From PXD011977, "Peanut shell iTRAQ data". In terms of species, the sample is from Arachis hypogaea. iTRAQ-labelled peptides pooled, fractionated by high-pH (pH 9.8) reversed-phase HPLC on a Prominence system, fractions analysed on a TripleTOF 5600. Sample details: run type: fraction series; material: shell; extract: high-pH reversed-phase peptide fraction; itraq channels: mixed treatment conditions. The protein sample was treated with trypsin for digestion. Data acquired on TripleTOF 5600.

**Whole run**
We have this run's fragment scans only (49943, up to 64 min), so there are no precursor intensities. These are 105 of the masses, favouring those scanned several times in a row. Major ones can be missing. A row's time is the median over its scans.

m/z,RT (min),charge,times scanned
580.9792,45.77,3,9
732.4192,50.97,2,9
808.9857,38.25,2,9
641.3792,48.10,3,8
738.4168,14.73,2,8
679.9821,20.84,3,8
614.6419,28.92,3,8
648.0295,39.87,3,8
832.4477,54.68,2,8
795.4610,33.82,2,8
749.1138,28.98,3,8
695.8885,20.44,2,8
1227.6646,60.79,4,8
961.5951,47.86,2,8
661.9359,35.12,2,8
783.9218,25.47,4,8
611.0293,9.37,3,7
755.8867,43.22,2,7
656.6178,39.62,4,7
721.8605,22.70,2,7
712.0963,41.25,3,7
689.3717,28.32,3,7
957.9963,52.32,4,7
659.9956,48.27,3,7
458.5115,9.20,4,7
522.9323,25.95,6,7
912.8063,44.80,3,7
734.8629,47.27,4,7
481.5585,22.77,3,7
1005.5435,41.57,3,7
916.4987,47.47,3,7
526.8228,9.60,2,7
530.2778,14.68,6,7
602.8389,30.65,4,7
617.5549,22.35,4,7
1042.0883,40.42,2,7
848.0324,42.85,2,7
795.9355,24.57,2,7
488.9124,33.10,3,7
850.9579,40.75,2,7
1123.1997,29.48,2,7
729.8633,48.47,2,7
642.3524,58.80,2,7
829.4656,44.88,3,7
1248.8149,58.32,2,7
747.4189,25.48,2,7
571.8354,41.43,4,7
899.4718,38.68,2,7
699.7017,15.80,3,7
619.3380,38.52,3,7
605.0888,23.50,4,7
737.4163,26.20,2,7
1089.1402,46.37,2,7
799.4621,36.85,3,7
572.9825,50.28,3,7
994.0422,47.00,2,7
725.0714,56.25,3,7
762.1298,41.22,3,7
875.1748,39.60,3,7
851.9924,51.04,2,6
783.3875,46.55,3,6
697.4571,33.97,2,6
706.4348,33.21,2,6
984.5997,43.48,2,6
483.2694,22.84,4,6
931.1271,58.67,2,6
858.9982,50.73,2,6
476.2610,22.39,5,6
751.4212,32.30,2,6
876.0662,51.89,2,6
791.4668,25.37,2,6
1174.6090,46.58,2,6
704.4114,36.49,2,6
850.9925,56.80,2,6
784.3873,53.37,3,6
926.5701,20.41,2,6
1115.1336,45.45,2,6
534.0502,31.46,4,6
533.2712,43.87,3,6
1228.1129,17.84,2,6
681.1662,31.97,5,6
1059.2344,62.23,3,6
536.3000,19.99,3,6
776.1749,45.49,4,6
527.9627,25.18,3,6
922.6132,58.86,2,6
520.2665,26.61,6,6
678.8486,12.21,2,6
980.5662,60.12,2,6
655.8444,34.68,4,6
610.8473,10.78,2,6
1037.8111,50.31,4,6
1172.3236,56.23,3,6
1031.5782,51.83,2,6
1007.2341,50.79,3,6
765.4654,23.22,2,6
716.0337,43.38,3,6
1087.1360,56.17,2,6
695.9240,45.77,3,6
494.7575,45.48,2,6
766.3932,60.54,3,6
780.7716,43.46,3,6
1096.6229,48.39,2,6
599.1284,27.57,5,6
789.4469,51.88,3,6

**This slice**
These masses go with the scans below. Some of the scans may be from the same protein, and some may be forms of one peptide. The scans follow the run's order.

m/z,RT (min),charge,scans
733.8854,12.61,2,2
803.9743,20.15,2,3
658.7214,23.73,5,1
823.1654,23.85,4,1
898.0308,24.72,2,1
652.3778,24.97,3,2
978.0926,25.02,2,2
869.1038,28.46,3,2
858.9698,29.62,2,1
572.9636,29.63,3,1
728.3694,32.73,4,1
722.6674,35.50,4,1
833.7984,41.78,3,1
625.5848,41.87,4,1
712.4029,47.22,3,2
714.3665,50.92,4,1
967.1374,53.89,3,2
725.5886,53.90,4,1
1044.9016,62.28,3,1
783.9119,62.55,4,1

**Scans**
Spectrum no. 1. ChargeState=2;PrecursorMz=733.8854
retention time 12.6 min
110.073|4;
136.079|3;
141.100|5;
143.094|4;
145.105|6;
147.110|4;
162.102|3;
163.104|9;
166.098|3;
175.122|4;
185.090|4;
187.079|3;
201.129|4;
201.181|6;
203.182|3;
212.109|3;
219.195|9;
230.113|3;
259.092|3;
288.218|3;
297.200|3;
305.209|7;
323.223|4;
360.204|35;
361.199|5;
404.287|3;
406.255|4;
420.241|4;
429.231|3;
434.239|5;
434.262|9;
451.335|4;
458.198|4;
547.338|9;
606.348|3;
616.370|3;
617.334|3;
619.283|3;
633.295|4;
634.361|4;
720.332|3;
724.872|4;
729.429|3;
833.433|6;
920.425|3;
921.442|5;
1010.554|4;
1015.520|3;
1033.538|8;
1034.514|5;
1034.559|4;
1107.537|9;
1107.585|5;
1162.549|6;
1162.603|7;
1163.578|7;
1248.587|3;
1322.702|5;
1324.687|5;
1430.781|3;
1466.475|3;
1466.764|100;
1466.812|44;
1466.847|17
Peak assignments:
y1	175.122
y4	360.204
y7	633.295
y8	720.332
y10	920.425
y11	1033.538
b1	434.262
b2	547.338
b3	634.361
b8	1107.585
y5-NH3	458.198
y11-H2O	1015.520
b3-H2O	616.370
a1	406.255
parent-H2O^2	724.872
Suggested sequence: (itraq8)-ELSLSTGN(deam)AGGR
Estimated confidence: confident, 99%
Protein: Superoxide dismutase [Cu-Zn] (Ahy_A08g039384, A0A445BW45)

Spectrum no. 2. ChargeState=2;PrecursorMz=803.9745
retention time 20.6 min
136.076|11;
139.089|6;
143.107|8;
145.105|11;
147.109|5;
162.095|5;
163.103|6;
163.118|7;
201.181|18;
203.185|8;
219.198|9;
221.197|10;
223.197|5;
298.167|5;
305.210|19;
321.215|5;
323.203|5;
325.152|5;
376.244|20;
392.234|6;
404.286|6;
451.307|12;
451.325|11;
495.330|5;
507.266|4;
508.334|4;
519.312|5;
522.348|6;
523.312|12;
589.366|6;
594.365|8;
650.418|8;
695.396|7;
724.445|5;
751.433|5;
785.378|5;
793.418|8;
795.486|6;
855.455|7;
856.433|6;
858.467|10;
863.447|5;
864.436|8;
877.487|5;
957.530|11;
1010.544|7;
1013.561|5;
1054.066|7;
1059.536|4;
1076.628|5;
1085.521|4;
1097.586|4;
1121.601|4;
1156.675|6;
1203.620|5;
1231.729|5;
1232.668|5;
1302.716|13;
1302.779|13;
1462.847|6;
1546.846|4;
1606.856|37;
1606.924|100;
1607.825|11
Peak assignments:
y1	451.325
y2	522.348
y3	650.418
b1	376.244
b2	523.312
b3	594.365
b4	695.396
b5	858.467
b6	957.530
a2	495.330
parent	1606.924
Y immonium	136.076
tag ion	305.210
Suggested sequence: (itraq8)-AFATYVQAK(itraq8)
Estimated confidence: confident, 99%
Protein: Alpha-1,4 glucan phosphorylase (Ahy_A10g047551, A0A445B2U3)

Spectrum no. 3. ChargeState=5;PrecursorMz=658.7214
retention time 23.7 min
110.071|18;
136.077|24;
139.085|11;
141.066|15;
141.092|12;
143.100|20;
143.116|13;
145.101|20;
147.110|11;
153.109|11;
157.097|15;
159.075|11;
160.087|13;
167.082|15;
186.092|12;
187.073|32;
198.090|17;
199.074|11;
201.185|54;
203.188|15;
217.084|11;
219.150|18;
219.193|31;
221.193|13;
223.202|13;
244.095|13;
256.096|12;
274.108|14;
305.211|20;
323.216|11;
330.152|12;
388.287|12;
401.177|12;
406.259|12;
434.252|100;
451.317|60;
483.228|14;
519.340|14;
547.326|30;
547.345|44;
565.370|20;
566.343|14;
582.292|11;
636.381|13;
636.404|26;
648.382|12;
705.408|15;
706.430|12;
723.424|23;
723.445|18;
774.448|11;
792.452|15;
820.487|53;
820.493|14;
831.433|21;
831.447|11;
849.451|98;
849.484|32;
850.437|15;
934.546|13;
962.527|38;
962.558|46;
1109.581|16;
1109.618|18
Peak assignments:
y1	451.317
y2	565.370
y3	636.404
y4	723.424
y5	820.487
b1	434.252
b2	547.345
b3	648.382
b4	705.408
b5	792.452
b6	849.451
b7	962.558
b8	1109.618
b6-H2O	831.447
a1	406.259
a2	519.340
internal TG-H2O	141.066
internal VG	157.097
internal TG	159.075
internal GE	187.073
internal ES-H2O	199.074
internal ES	217.084
internal GEG	244.095
tag ion	305.211
Suggested sequence: (itraq8)-EITGSGIFVGEGESDASEAGSANPSANK(itraq8)
Estimated confidence: probable, 90%
Protein: DUF4057 domain-containing protein (Ahy_A07g033531, A0A445C9H3)

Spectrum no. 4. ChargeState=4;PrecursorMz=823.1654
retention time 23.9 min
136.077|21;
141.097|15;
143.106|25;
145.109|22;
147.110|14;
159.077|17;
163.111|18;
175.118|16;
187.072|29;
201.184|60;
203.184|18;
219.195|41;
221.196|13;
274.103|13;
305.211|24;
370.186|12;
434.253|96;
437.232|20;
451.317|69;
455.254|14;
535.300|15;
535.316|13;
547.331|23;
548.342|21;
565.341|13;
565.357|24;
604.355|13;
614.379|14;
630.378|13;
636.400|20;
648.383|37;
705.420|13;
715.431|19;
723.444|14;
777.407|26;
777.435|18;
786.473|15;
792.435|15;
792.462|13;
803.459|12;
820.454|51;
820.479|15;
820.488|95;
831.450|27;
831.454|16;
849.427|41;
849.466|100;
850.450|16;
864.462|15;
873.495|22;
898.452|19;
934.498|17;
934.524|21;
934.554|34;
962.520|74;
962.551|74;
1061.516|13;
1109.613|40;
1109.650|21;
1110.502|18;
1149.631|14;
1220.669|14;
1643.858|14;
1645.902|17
Same neutral mass as scan 3, at another charge and at about the same time. The peaks in common include that scan's b5, b6, b7, b8, y1, y2, y3 and y5.
Peak assignments:
y1	451.317
y2	565.357
y3	636.400
y4	723.444
y5	820.479
y6	934.524
y9	1149.631
y10	1220.669
b1	434.253
b2	547.331
b3	648.383
b4	705.420
b5	792.435
b6	849.466
b7	962.551
b8	1109.613
y2-NH3	548.342
y5-NH3	803.459
b3-H2O	630.378
b6-H2O	831.450
a7	934.554
internal GES	274.103
tag ion	305.211
Suggested sequence: (itraq8)-EITGSGIFVGEGESDASEAGSANPSANK(itraq8)
Estimated confidence: confident, 99%
Protein: DUF4057 domain-containing protein (Ahy_A07g033531, A0A445C9H3)

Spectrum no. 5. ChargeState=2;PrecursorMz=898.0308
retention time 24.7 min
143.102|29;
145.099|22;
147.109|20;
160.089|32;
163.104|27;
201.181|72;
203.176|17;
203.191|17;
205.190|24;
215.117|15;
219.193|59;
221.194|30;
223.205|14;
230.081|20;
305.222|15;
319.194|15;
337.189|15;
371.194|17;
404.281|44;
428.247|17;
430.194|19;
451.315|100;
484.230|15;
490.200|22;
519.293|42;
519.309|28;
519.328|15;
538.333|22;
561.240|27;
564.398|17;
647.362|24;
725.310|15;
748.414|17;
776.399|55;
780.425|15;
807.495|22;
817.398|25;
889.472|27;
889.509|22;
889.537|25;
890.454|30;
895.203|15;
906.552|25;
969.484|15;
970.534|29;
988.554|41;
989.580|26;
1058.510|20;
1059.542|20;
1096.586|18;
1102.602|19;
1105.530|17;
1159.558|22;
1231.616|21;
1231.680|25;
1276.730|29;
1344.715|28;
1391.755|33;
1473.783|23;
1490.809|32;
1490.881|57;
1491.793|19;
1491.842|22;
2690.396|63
Peak assignments:
y1	451.315
y2	564.398
y4	807.495
y5	906.552
y8	1276.730
y9	1391.755
b1	404.281
b2	519.309
b3	647.362
b4	776.399
b5	889.472
b6	988.554
b7	1102.602
b8	1231.616
b9	1344.715
y5-NH3	889.537
b6-H2O	970.534
a4	748.414
parent-NH3^2	889.509
Suggested sequence: (itraq8)-VDQELVNEIK(itraq8)
Estimated confidence: confident, 99%
Protein: Scarecrow-like protein (Ahy_A08g039166, A0A445BVH6)

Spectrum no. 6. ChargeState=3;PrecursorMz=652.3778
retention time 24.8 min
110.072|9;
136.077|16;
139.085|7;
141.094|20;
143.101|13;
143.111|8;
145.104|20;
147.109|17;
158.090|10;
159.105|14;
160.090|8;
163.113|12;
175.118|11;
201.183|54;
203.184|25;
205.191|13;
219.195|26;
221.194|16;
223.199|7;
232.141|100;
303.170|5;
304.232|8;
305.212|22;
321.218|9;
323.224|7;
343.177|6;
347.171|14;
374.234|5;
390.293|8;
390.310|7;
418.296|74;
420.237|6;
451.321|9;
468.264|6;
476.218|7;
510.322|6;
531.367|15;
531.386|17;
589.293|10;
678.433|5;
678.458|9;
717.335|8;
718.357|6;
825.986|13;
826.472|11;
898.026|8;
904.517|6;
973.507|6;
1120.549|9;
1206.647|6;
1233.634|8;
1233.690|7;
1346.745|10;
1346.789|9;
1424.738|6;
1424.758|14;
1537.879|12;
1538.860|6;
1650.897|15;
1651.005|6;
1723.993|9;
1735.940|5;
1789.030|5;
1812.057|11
Peak assignments:
y1	175.118
y2	232.141
y3	347.171
y4	476.218
y5	589.293
y10	1424.758
y11	1537.879
b1	418.296
b2	531.386
b3	678.458
b10	1723.993
y1-NH3	158.090
tag ion	305.212
Suggested sequence: (itraq8)-LIFAGK(itraq8)QLEDGR
Estimated confidence: confident, 99%
Protein: Polyubiquitin (Ahy_A03g015035, A0A445A4C5)

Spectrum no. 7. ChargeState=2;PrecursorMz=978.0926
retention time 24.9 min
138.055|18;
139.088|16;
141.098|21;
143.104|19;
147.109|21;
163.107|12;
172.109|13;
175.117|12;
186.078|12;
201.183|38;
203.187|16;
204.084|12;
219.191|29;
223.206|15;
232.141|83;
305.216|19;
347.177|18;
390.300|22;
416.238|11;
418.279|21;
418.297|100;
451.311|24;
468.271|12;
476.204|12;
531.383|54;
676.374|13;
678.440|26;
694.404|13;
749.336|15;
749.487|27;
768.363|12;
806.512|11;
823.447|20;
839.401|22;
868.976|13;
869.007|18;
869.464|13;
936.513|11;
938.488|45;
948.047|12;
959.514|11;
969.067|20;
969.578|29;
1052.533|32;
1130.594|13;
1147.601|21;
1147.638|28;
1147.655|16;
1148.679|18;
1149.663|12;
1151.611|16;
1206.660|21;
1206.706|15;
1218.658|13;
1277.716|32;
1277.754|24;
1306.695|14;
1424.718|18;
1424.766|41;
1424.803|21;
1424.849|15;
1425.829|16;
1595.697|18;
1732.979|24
Same neutral mass as scan 6, in a different charge state and at about the same time. The peaks in common include scan 6's b1, b2, y1, y2 and y10.
Peak assignments:
y1	175.117
y2	232.141
y4	476.204
y7	1149.663
y8	1206.660
y9	1277.716
y10	1424.766
b1	418.297
b2	531.383
b3	678.440
b4	749.487
b5	806.512
a1	390.300
parent-H2O^2	969.067
parent-NH3^2	969.578
Suggested sequence: (itraq8)-LIFAGK(itraq8)QLEDGR
Estimated confidence: confident, 99%
Protein: Polyubiquitin (Ahy_A03g015035, A0A445A4C5)

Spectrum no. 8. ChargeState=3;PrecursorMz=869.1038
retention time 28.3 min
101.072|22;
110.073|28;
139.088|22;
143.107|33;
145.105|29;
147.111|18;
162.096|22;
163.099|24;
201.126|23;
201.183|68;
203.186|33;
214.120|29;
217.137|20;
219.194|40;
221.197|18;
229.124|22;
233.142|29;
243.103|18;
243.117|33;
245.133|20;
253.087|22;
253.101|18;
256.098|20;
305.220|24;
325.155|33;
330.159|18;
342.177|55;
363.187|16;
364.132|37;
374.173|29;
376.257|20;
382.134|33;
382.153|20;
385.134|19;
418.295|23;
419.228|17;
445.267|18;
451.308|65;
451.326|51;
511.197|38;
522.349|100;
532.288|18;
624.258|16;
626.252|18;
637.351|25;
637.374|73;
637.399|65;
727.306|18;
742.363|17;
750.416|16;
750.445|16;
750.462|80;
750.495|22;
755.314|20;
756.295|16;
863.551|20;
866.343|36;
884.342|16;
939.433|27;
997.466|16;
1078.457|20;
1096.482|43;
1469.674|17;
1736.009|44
Peak assignments:
y1	451.326
y2	522.349
y3	637.374
y4	750.462
y5	863.551
b2	214.120
b3	342.177
b9	1096.482
b3-NH3	325.155
b9-H2O	1078.457
b13-NH3^2	755.314
internal MIE	374.173
internal EDH	382.134
Q immonium	101.072
H immonium	110.073
Suggested sequence: VNQMIEDHEPFEGESLLDAK(itraq8)
Estimated confidence: probable, 90%
Protein: Elongation factor 1-gamma (Ahy_B02g058118, A0A445ADV8)

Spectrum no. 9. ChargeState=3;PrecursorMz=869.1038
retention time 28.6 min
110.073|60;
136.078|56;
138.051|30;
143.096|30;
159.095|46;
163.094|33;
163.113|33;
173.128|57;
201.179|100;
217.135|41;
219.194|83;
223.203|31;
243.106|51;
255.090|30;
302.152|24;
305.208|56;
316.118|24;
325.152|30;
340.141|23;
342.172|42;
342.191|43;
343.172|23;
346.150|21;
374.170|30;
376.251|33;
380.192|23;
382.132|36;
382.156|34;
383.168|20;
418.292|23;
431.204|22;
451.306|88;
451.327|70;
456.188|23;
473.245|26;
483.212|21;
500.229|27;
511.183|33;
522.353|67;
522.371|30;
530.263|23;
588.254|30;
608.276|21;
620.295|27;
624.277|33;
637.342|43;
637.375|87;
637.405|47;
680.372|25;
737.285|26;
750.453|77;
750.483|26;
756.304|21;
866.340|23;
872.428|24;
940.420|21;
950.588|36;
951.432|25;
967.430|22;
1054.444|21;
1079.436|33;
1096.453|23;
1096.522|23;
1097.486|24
The same precursor as scan 8 and at about the same time. Shared peaks include scan 8's b3, y1, y2, y3 and y4.
Peak assignments:
y1	451.327
y2	522.353
y3	637.375
y4	750.453
y6	950.588
b3	342.172
b8	967.430
b9	1096.453
b3-NH3	325.152
b4-NH3	456.188
b9-NH3	1079.436
b10-H2O^2	588.254
internal MIE	374.170
internal EDH	382.132
H immonium	110.073
tag ion	305.208
Suggested sequence: VNQMIEDHEPFEGESLLDAK(itraq8)
Estimated confidence: probable, 90%
Protein: Elongation factor 1-gamma (Ahy_B02g058118, A0A445ADV8)

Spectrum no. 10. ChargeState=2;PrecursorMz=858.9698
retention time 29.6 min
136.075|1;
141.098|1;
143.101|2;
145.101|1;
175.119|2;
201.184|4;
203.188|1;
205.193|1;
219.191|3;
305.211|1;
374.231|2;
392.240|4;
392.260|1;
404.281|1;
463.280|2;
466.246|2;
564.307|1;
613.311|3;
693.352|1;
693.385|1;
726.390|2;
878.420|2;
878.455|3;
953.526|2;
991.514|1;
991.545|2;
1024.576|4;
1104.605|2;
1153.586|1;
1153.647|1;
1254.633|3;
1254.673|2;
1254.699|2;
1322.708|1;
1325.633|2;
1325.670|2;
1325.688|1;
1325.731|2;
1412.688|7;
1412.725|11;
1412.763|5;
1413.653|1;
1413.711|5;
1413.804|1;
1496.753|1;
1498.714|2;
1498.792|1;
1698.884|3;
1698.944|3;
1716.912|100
Peak assignments:
y1	175.119
y4	466.246
y5	613.311
y6	726.390
y8	953.526
y9	1024.576
y10	1153.586
y11	1254.633
y12	1325.688
b1	392.240
b2	463.280
b4	693.385
b6	878.455
b7	991.545
b8	1104.605
b10	1322.708
Y immonium	136.075
tag ion	305.211
Suggested sequence: (itraq8)-SATEANLLFAGYR
Estimated confidence: confident, 99%
Protein: Acid phosphatase (Ahy_A05g023306, A0A445D3J8)

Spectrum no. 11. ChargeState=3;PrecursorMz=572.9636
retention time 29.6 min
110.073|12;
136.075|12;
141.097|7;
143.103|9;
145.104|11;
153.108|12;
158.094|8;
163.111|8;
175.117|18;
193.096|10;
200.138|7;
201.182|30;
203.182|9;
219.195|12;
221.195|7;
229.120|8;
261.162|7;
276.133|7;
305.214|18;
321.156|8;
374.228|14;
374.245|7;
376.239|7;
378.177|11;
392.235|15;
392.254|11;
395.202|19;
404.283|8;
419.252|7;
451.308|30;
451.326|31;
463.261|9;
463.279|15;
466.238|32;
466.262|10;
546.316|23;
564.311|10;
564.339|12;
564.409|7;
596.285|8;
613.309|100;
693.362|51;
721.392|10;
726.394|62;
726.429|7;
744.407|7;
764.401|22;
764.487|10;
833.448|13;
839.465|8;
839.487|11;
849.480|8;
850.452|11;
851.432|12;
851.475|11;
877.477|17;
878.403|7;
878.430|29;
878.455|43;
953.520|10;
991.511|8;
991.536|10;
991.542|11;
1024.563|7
The same neutral mass as scan 10, at another charge and at about the same time. Shared peaks include scan 10's b6, b7, y1, y4, y5, y6, y8 and y9.
Peak assignments:
y1	175.117
y3	395.202
y4	466.238
y5	613.309
y6	726.394
y7	839.487
y8	953.520
y9	1024.563
b2	463.279
b3	564.339
b4	693.362
b5	764.401
b6	878.455
b7	991.536
y1-NH3	158.094
y2-NH3	321.156
y3-NH3	378.177
y5-NH3	596.285
b3-H2O	546.316
a6	850.452
internal LF	261.162
internal FAG	276.133
internal LLF	374.245
Y immonium	136.075
tag ion	305.214
Suggested sequence: (itraq8)-SATEANLLFAGYR
Estimated confidence: confident, 99%
Protein: Acid phosphatase (Ahy_A05g023306, A0A445D3J8)

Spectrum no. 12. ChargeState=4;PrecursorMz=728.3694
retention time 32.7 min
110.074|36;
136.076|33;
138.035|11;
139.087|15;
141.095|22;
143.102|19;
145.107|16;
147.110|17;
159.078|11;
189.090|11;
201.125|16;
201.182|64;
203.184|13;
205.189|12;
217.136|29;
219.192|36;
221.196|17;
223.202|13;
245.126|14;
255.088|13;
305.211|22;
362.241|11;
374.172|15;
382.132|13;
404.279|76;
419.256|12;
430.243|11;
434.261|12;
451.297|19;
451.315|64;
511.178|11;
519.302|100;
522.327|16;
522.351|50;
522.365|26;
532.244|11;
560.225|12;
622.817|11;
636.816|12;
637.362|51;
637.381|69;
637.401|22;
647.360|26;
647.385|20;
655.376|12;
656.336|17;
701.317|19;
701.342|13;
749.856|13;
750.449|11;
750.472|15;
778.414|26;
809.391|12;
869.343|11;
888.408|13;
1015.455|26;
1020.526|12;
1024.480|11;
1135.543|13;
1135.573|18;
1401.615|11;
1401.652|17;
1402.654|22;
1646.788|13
Compared with scan 8, this peptide measures about 305.16 Da heavier. The peaks in common include scan 8's y1, y2, y3 and y4. Shifted by that mass: that scan's b9 to 1401.652.
Peak assignments:
y1	451.315
y2	522.351
y3	637.381
y4	750.472
b1	404.279
b2	519.302
b3	647.360
b4	778.414
b6	1020.526
b7	1135.573
b8^2	636.816
b9	1401.652
b9^2	701.342
b10^2	749.856
b15^2	1024.480
b15-H2O^2	1015.455
internal PF	245.126
internal MIE	374.172
internal EDH	382.132
internal EDHE	511.178
H immonium	110.074
tag ion	305.211
b9 isotope	1402.654
Suggested sequence: (itraq8)-VN(deam)QMIEDHEPFEGESLLDAK(itraq8)
Estimated confidence: confident, 98%
Protein: Elongation factor 1-gamma (Ahy_B02g058118, A0A445ADV8)

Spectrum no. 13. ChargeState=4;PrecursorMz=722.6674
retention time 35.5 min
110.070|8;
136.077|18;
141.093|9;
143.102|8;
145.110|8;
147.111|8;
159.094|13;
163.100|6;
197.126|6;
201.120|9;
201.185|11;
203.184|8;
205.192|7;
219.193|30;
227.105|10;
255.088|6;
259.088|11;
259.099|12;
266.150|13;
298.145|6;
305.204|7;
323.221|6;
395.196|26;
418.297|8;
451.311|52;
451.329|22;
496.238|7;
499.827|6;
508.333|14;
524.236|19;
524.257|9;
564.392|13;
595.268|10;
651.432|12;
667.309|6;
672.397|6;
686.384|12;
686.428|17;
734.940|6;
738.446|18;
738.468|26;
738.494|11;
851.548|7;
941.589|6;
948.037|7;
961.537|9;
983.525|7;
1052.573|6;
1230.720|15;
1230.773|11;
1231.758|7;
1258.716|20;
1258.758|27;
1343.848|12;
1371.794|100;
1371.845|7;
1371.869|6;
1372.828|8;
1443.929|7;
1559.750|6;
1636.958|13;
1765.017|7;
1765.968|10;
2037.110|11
Peak assignments:
y1	451.311
y2	564.392
y3	651.432
y4	738.468
y5	851.548
b3	941.589
b6	1258.758
b7	1371.845
b7^2	686.428
b8^2	734.940
b10	1636.958
b12^2	948.037
b14	2037.110
internal PPA	266.150
internal PPAEE	524.236
internal PPAEEA	595.268
Y immonium	136.077
Suggested sequence: (itraq8)-K(itraq8)GFGPYLPPAEEAAISSLK(itraq8)
Estimated confidence: confident, 99%
Protein: Elongation factor 1-gamma (Ahy_B02g058118, A0A445ADV8)

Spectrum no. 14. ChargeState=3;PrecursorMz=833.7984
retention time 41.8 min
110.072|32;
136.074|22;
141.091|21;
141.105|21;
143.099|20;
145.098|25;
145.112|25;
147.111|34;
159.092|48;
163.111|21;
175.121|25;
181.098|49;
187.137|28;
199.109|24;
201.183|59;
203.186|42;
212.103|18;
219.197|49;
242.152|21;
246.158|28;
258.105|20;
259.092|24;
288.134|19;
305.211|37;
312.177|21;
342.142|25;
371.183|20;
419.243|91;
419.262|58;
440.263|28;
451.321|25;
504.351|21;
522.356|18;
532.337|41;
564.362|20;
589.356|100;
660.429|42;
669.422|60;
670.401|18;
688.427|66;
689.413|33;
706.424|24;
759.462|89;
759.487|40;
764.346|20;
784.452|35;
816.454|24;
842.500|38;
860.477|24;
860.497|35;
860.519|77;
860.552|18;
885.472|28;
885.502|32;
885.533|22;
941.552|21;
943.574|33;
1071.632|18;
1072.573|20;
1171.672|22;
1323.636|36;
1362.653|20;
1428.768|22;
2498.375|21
Peak assignments:
y2	522.356
y3	669.422
y4	784.452
y5	885.502
b1	419.262
b2	532.337
b3	589.356
b4	688.427
b5	759.462
b6	860.519
b6-H2O	842.500
a2	504.351
a4	660.429
W immonium	159.092
tag ion	305.211
Suggested sequence: (itraq8)-NIGVATPTLQEWTDFK(itraq8)A
Estimated confidence: confident, 99%
Protein: Isochorismatase-like domain-containing protein (Ahy_A09g046471, A0A445BQ14)

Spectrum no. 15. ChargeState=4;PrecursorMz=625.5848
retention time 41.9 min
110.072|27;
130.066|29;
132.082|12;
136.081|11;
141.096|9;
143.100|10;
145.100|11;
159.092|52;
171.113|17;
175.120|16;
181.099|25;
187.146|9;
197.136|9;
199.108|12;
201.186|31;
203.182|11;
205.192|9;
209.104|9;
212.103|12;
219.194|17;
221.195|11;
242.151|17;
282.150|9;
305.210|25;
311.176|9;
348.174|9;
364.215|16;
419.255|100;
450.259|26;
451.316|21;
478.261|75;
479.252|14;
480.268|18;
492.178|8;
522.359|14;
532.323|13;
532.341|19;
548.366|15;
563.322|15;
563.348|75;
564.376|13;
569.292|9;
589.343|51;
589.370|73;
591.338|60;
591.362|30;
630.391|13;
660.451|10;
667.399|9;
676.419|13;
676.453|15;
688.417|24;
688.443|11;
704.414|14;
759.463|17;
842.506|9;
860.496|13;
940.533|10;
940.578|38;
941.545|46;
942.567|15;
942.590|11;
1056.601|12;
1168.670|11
The same neutral mass as scan 14, at another charge and at about the same time. Shared peaks include that scan's b1, b2, b3, b4, b5 and y2.
Peak assignments:
y2	522.359
b1	419.255
b2	532.341
b3	589.370
b4	688.417
b5	759.463
b6-H2O	842.506
b7-NH3	940.533
internal PTLQE	569.292
W immonium	159.092
Suggested sequence: (itraq8)-NIGVATPTLQEWTDFK(itraq8)A
Estimated confidence: probable, 90%
Protein: Isochorismatase-like domain-containing protein (Ahy_A09g046471, A0A445BQ14)

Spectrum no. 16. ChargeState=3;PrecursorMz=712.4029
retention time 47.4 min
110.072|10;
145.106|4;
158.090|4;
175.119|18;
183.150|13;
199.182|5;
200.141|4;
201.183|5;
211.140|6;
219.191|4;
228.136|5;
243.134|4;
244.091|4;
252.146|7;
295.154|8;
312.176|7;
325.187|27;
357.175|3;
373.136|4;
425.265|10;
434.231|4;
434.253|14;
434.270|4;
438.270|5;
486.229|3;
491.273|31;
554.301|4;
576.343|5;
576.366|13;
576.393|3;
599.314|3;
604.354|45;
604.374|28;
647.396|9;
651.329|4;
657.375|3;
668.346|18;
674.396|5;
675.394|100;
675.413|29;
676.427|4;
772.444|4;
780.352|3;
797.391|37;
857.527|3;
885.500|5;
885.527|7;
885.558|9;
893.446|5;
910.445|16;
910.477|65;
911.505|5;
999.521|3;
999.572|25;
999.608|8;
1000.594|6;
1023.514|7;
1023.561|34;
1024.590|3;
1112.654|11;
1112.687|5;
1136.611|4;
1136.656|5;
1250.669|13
Peak assignments:
y1	175.119
y2	312.176
y3	425.265
y4	554.301
y5	668.346
y6	797.391
y7	910.477
y8	1023.561
y9	1136.656
y10	1250.669
b1	434.253
b2	491.273
b3	604.354
b4	675.394
b5	772.444
b6	885.527
b7	999.572
b8	1112.654
y1-NH3	158.090
y2-NH3	295.154
y5-NH3	651.329
y6-NH3	780.352
y7-NH3	893.446
b4-H2O	657.375
a3	576.366
a4	647.396
internal IE	243.134
internal EN	244.091
internal PIN	325.187
internal IEN	357.175
internal ENE	373.136
internal PINL	438.270
H immonium	110.072
Suggested sequence: (itraq8)-EGLAPINLIIENELHR
Estimated confidence: confident, 99%
Protein: Branched-chain-amino-acid aminotransferase (Ahy_B05g079749, A0A444ZAT6)

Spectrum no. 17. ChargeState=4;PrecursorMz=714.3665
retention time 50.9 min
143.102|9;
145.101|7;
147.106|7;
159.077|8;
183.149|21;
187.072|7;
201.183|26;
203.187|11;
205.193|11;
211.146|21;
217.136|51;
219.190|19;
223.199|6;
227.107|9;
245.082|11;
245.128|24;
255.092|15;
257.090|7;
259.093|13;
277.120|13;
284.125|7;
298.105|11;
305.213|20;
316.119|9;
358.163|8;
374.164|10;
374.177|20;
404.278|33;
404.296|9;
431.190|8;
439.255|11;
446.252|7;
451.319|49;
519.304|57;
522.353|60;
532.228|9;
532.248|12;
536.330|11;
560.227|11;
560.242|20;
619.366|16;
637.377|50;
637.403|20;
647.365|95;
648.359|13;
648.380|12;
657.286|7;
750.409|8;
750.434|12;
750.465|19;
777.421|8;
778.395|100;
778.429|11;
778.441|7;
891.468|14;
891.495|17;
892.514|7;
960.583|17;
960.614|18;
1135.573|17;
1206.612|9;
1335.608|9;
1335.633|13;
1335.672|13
Peak assignments:
y1	451.319
y2	522.353
y3	637.377
y4	750.465
y6	960.614
b1	404.278
b2	519.304
b3	647.365
b4	778.395
b5	891.495
b7	1135.573
b8	1206.612
b9	1335.633
y7-H2O^2	536.330
a3	619.366
a4	750.409
internal DA-CO	159.077
internal DA	187.072
internal PF	245.128
internal FE	277.120
internal GEP	284.125
internal IED	358.163
internal PFEG	431.190
internal PLLD	439.255
internal PFEGEP	657.286
tag ion	305.213
Suggested sequence: (itraq8)-VN(deam)QMIEDAEPFEGEPLLDAK(itraq8)
Estimated confidence: confident, 98%
Protein: a variant or close relative of Elongation factor 1-gamma (Ahy_B02g058118, A0A445ADV8)

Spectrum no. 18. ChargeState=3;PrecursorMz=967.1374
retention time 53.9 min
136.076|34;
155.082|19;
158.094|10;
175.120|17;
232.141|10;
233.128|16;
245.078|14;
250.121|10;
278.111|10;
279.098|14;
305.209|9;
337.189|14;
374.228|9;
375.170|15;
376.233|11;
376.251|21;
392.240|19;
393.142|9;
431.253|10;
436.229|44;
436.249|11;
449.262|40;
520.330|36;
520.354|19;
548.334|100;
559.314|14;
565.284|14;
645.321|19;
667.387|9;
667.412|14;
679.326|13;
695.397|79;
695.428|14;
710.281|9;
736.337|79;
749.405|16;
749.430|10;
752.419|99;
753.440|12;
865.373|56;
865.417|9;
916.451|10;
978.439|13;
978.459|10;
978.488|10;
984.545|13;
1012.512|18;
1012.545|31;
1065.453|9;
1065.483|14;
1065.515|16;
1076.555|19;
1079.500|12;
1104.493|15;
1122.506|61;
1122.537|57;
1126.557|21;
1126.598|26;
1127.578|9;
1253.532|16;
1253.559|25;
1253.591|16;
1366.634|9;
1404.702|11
Peak assignments:
y1	175.120
y2	232.141
y4	436.229
y6	679.326
y7	736.337
y8	865.373
y9	978.459
y10	1065.483
y11	1122.506
y12	1253.559
y13	1366.634
b1	392.240
b2	449.262
b3	548.334
b4	695.397
b5	752.419
b7	1012.545
b8	1126.598
b10	1404.702
y1-NH3	158.094
y11-H2O	1104.493
y19-H2O^2	1065.453
b2-H2O	431.253
a3	520.330
a7	984.545
internal GP	155.082
internal DE	245.078
internal YN	278.111
internal YD	279.098
internal NYD	393.142
Y immonium	136.076
Suggested sequence: (itraq8)-SGVFGPYNYDELMGSLEGNEGFGR
Estimated confidence: confident, 99%
Protein: Alpha-1,4 glucan phosphorylase (Ahy_A10g047551, A0A445B2U3)

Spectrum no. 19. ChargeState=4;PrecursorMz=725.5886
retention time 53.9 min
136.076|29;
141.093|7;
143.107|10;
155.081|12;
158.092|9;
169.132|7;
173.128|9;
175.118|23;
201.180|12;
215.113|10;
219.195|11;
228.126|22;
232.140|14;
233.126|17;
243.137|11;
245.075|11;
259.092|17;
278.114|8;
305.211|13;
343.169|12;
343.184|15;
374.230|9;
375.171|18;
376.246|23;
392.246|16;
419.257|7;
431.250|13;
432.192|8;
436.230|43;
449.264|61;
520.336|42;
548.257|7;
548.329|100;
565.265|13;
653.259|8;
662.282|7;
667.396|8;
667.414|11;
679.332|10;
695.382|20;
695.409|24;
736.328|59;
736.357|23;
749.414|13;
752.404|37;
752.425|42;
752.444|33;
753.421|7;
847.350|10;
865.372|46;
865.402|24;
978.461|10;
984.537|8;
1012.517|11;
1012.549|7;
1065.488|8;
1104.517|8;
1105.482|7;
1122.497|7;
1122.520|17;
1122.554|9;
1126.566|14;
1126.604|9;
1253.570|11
Same neutral mass as scan 18, in a different charge state and at about the same time. Shared peaks include that scan's y2, y4, y7, y8, y9, y10, y11 and y12.
Peak assignments:
y1	175.118
y2	232.140
y4	436.230
y5	565.265
y7	736.328
y8	865.372
y9	978.461
y10	1065.488
y11	1122.520
y12	1253.570
b1	392.246
b2	449.264
b3	548.329
b4	695.409
b5	752.425
b7	1012.549
b8	1126.566
y1-NH3	158.092
y2-NH3	215.113
y5-NH3	548.257
y6-NH3	662.282
y11-H2O	1104.517
y11-NH3	1105.482
b2-H2O	431.250
a3	520.336
a7	984.537
internal GP	155.081
internal DE	245.075
internal YN	278.114
internal PYNYD	653.259
Y immonium	136.076
tag ion	305.211
Suggested sequence: (itraq8)-SGVFGPYNYDELMGSLEGNEGFGR
Estimated confidence: confident, 99%
Protein: Alpha-1,4 glucan phosphorylase (Ahy_A10g047551, A0A445B2U3)

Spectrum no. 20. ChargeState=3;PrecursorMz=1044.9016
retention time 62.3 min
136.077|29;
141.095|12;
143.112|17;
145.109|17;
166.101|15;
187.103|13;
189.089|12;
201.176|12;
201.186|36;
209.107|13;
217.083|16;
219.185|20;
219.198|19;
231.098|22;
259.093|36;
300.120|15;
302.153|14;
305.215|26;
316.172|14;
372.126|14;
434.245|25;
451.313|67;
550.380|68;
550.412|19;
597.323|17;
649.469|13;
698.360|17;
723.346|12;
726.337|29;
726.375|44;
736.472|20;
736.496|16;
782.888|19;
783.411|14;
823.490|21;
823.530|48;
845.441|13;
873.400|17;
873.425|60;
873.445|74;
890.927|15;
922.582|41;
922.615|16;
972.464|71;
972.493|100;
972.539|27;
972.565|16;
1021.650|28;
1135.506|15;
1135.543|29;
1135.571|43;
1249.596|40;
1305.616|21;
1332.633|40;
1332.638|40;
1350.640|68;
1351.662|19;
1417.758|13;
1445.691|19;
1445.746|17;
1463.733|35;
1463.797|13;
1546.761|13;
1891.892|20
Peak assignments:
y1	451.313
y2	550.380
y4	736.496
y5	823.530
y6	922.582
y7	1021.650
b1	434.245
b2	597.323
b3	726.375
b4	873.425
b5	972.493
b6	1135.571
b7	1249.596
b8	1350.640
b9	1463.733
b8-H2O	1332.638
b9-H2O	1445.746
b10-H2O	1546.761
b13-H2O	1891.892
a3	698.360
internal TE	231.098
internal MAV	302.153
Y immonium	136.077
Suggested sequence: (itraq8)-EYEFVYNTLTDTEMAVVSSVVK(itraq8)
Estimated confidence: confident, 99%
Protein: ATP synthase delta chain (Ahy_B01g054294, A0A445ATN6)

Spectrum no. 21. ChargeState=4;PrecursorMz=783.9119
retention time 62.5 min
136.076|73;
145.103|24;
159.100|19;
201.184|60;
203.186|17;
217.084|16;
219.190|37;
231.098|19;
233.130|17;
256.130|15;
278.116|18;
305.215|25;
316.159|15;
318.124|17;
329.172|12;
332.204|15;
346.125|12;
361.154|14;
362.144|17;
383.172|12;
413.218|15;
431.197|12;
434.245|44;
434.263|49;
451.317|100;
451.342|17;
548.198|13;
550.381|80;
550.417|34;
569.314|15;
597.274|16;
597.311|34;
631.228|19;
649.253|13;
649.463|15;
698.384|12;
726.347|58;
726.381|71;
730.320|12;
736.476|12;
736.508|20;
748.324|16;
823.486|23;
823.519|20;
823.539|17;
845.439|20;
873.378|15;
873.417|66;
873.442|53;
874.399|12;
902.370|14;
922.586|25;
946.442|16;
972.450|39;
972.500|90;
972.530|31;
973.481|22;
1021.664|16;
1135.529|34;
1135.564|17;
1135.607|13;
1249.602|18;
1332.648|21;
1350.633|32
Same neutral mass as scan 20, in a different charge state and at about the same time. Recurring here: that scan's b6, b7, b8, y1, y2, y5, y6 and y7.
Peak assignments:
y1	451.317
y2	550.381
y3	649.463
y4	736.476
y5	823.519
y6	922.586
y7	1021.664
b1	434.263
b2	597.311
b4	873.442
b5	972.500
b6	1135.564
b7	1249.602
b8	1350.633
b8-H2O	1332.648
a2	569.314
a4	845.439
internal DTE	346.125
internal EMAV	431.197
Y immonium	136.076
tag ion	305.215
Suggested sequence: (itraq8)-EYEFVYNTLTDTEMAVVSSVVK(itraq8)
Estimated confidence: confident, 99%
Protein: ATP synthase delta chain (Ahy_B01g054294, A0A445ATN6)

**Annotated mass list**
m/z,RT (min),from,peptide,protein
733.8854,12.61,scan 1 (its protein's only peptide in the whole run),(itraq8)-ELSLSTGN(deam)AGGR,Superoxide dismutase [Cu-Zn] (A0A445BW45) (rests on one peptide)
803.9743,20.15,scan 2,(itraq8)-AFATYVQAK(itraq8),"Alpha-1,4 glucan phosphorylase (A0A445B2U3)"
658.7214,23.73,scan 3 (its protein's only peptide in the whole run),(itraq8)-EITGSGIFVGEGESDASEAGSANPSANK(itraq8),DUF4057 domain-containing protein (A0A445C9H3) (rests on one peptide)
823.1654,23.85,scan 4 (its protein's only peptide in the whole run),(itraq8)-EITGSGIFVGEGESDASEAGSANPSANK(itraq8),DUF4057 domain-containing protein (A0A445C9H3) (rests on one peptide)
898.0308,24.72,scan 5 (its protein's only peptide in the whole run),(itraq8)-VDQELVNEIK(itraq8),Scarecrow-like protein (A0A445BVH6) (rests on one peptide)
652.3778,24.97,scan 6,(itraq8)-LIFAGK(itraq8)QLEDGR,Polyubiquitin (A0A445A4C5)
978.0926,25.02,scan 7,(itraq8)-LIFAGK(itraq8)QLEDGR,Polyubiquitin (A0A445A4C5)
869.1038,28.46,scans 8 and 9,VNQMIEDHEPFEGESLLDAK(itraq8),Elongation factor 1-gamma (A0A445ADV8)
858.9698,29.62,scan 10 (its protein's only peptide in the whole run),(itraq8)-SATEANLLFAGYR,Acid phosphatase (A0A445D3J8) (rests on one peptide)
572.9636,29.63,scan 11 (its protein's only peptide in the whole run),(itraq8)-SATEANLLFAGYR,Acid phosphatase (A0A445D3J8) (rests on one peptide)
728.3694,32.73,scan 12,(itraq8)-VN(deam)QMIEDHEPFEGESLLDAK(itraq8),Elongation factor 1-gamma (A0A445ADV8)
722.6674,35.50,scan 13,(itraq8)-K(itraq8)GFGPYLPPAEEAAISSLK(itraq8),Elongation factor 1-gamma (A0A445ADV8)
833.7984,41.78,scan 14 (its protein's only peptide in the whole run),(itraq8)-NIGVATPTLQEWTDFK(itraq8)A,Isochorismatase-like domain-containing protein (A0A445BQ14) (rests on one peptide)
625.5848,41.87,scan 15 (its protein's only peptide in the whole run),(itraq8)-NIGVATPTLQEWTDFK(itraq8)A,Isochorismatase-like domain-containing protein (A0A445BQ14) (rests on one peptide)
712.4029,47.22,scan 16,(itraq8)-EGLAPINLIIENELHR,Branched-chain-amino-acid aminotransferase (A0A444ZAT6)
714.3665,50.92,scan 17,(itraq8)-VN(deam)QMIEDAEPFEGEPLLDAK(itraq8),a variant or close relative of Elongation factor 1-gamma (A0A445ADV8)
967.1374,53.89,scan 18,(itraq8)-SGVFGPYNYDELMGSLEGNEGFGR,"Alpha-1,4 glucan phosphorylase (A0A445B2U3)"
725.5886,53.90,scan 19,(itraq8)-SGVFGPYNYDELMGSLEGNEGFGR,"Alpha-1,4 glucan phosphorylase (A0A445B2U3)"
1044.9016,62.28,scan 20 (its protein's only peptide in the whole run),(itraq8)-EYEFVYNTLTDTEMAVVSSVVK(itraq8),ATP synthase delta chain (A0A445ATN6) (rests on one peptide)
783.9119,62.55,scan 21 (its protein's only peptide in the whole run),(itraq8)-EYEFVYNTLTDTEMAVVSSVVK(itraq8),ATP synthase delta chain (A0A445ATN6) (rests on one peptide)

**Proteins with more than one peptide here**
- Scans 2, 18 and 19: 2 peptides of Alpha-1,4 glucan phosphorylase (Ahy_A10g047551, A0A445B2U3). These scans cover residues 756-764 and 892-915 of its 981 residues.
- Scans 8, 9, 12, 13 and 17: 3 peptides of Elongation factor 1-gamma (Ahy_B02g058118, A0A445ADV8) or of its close relatives.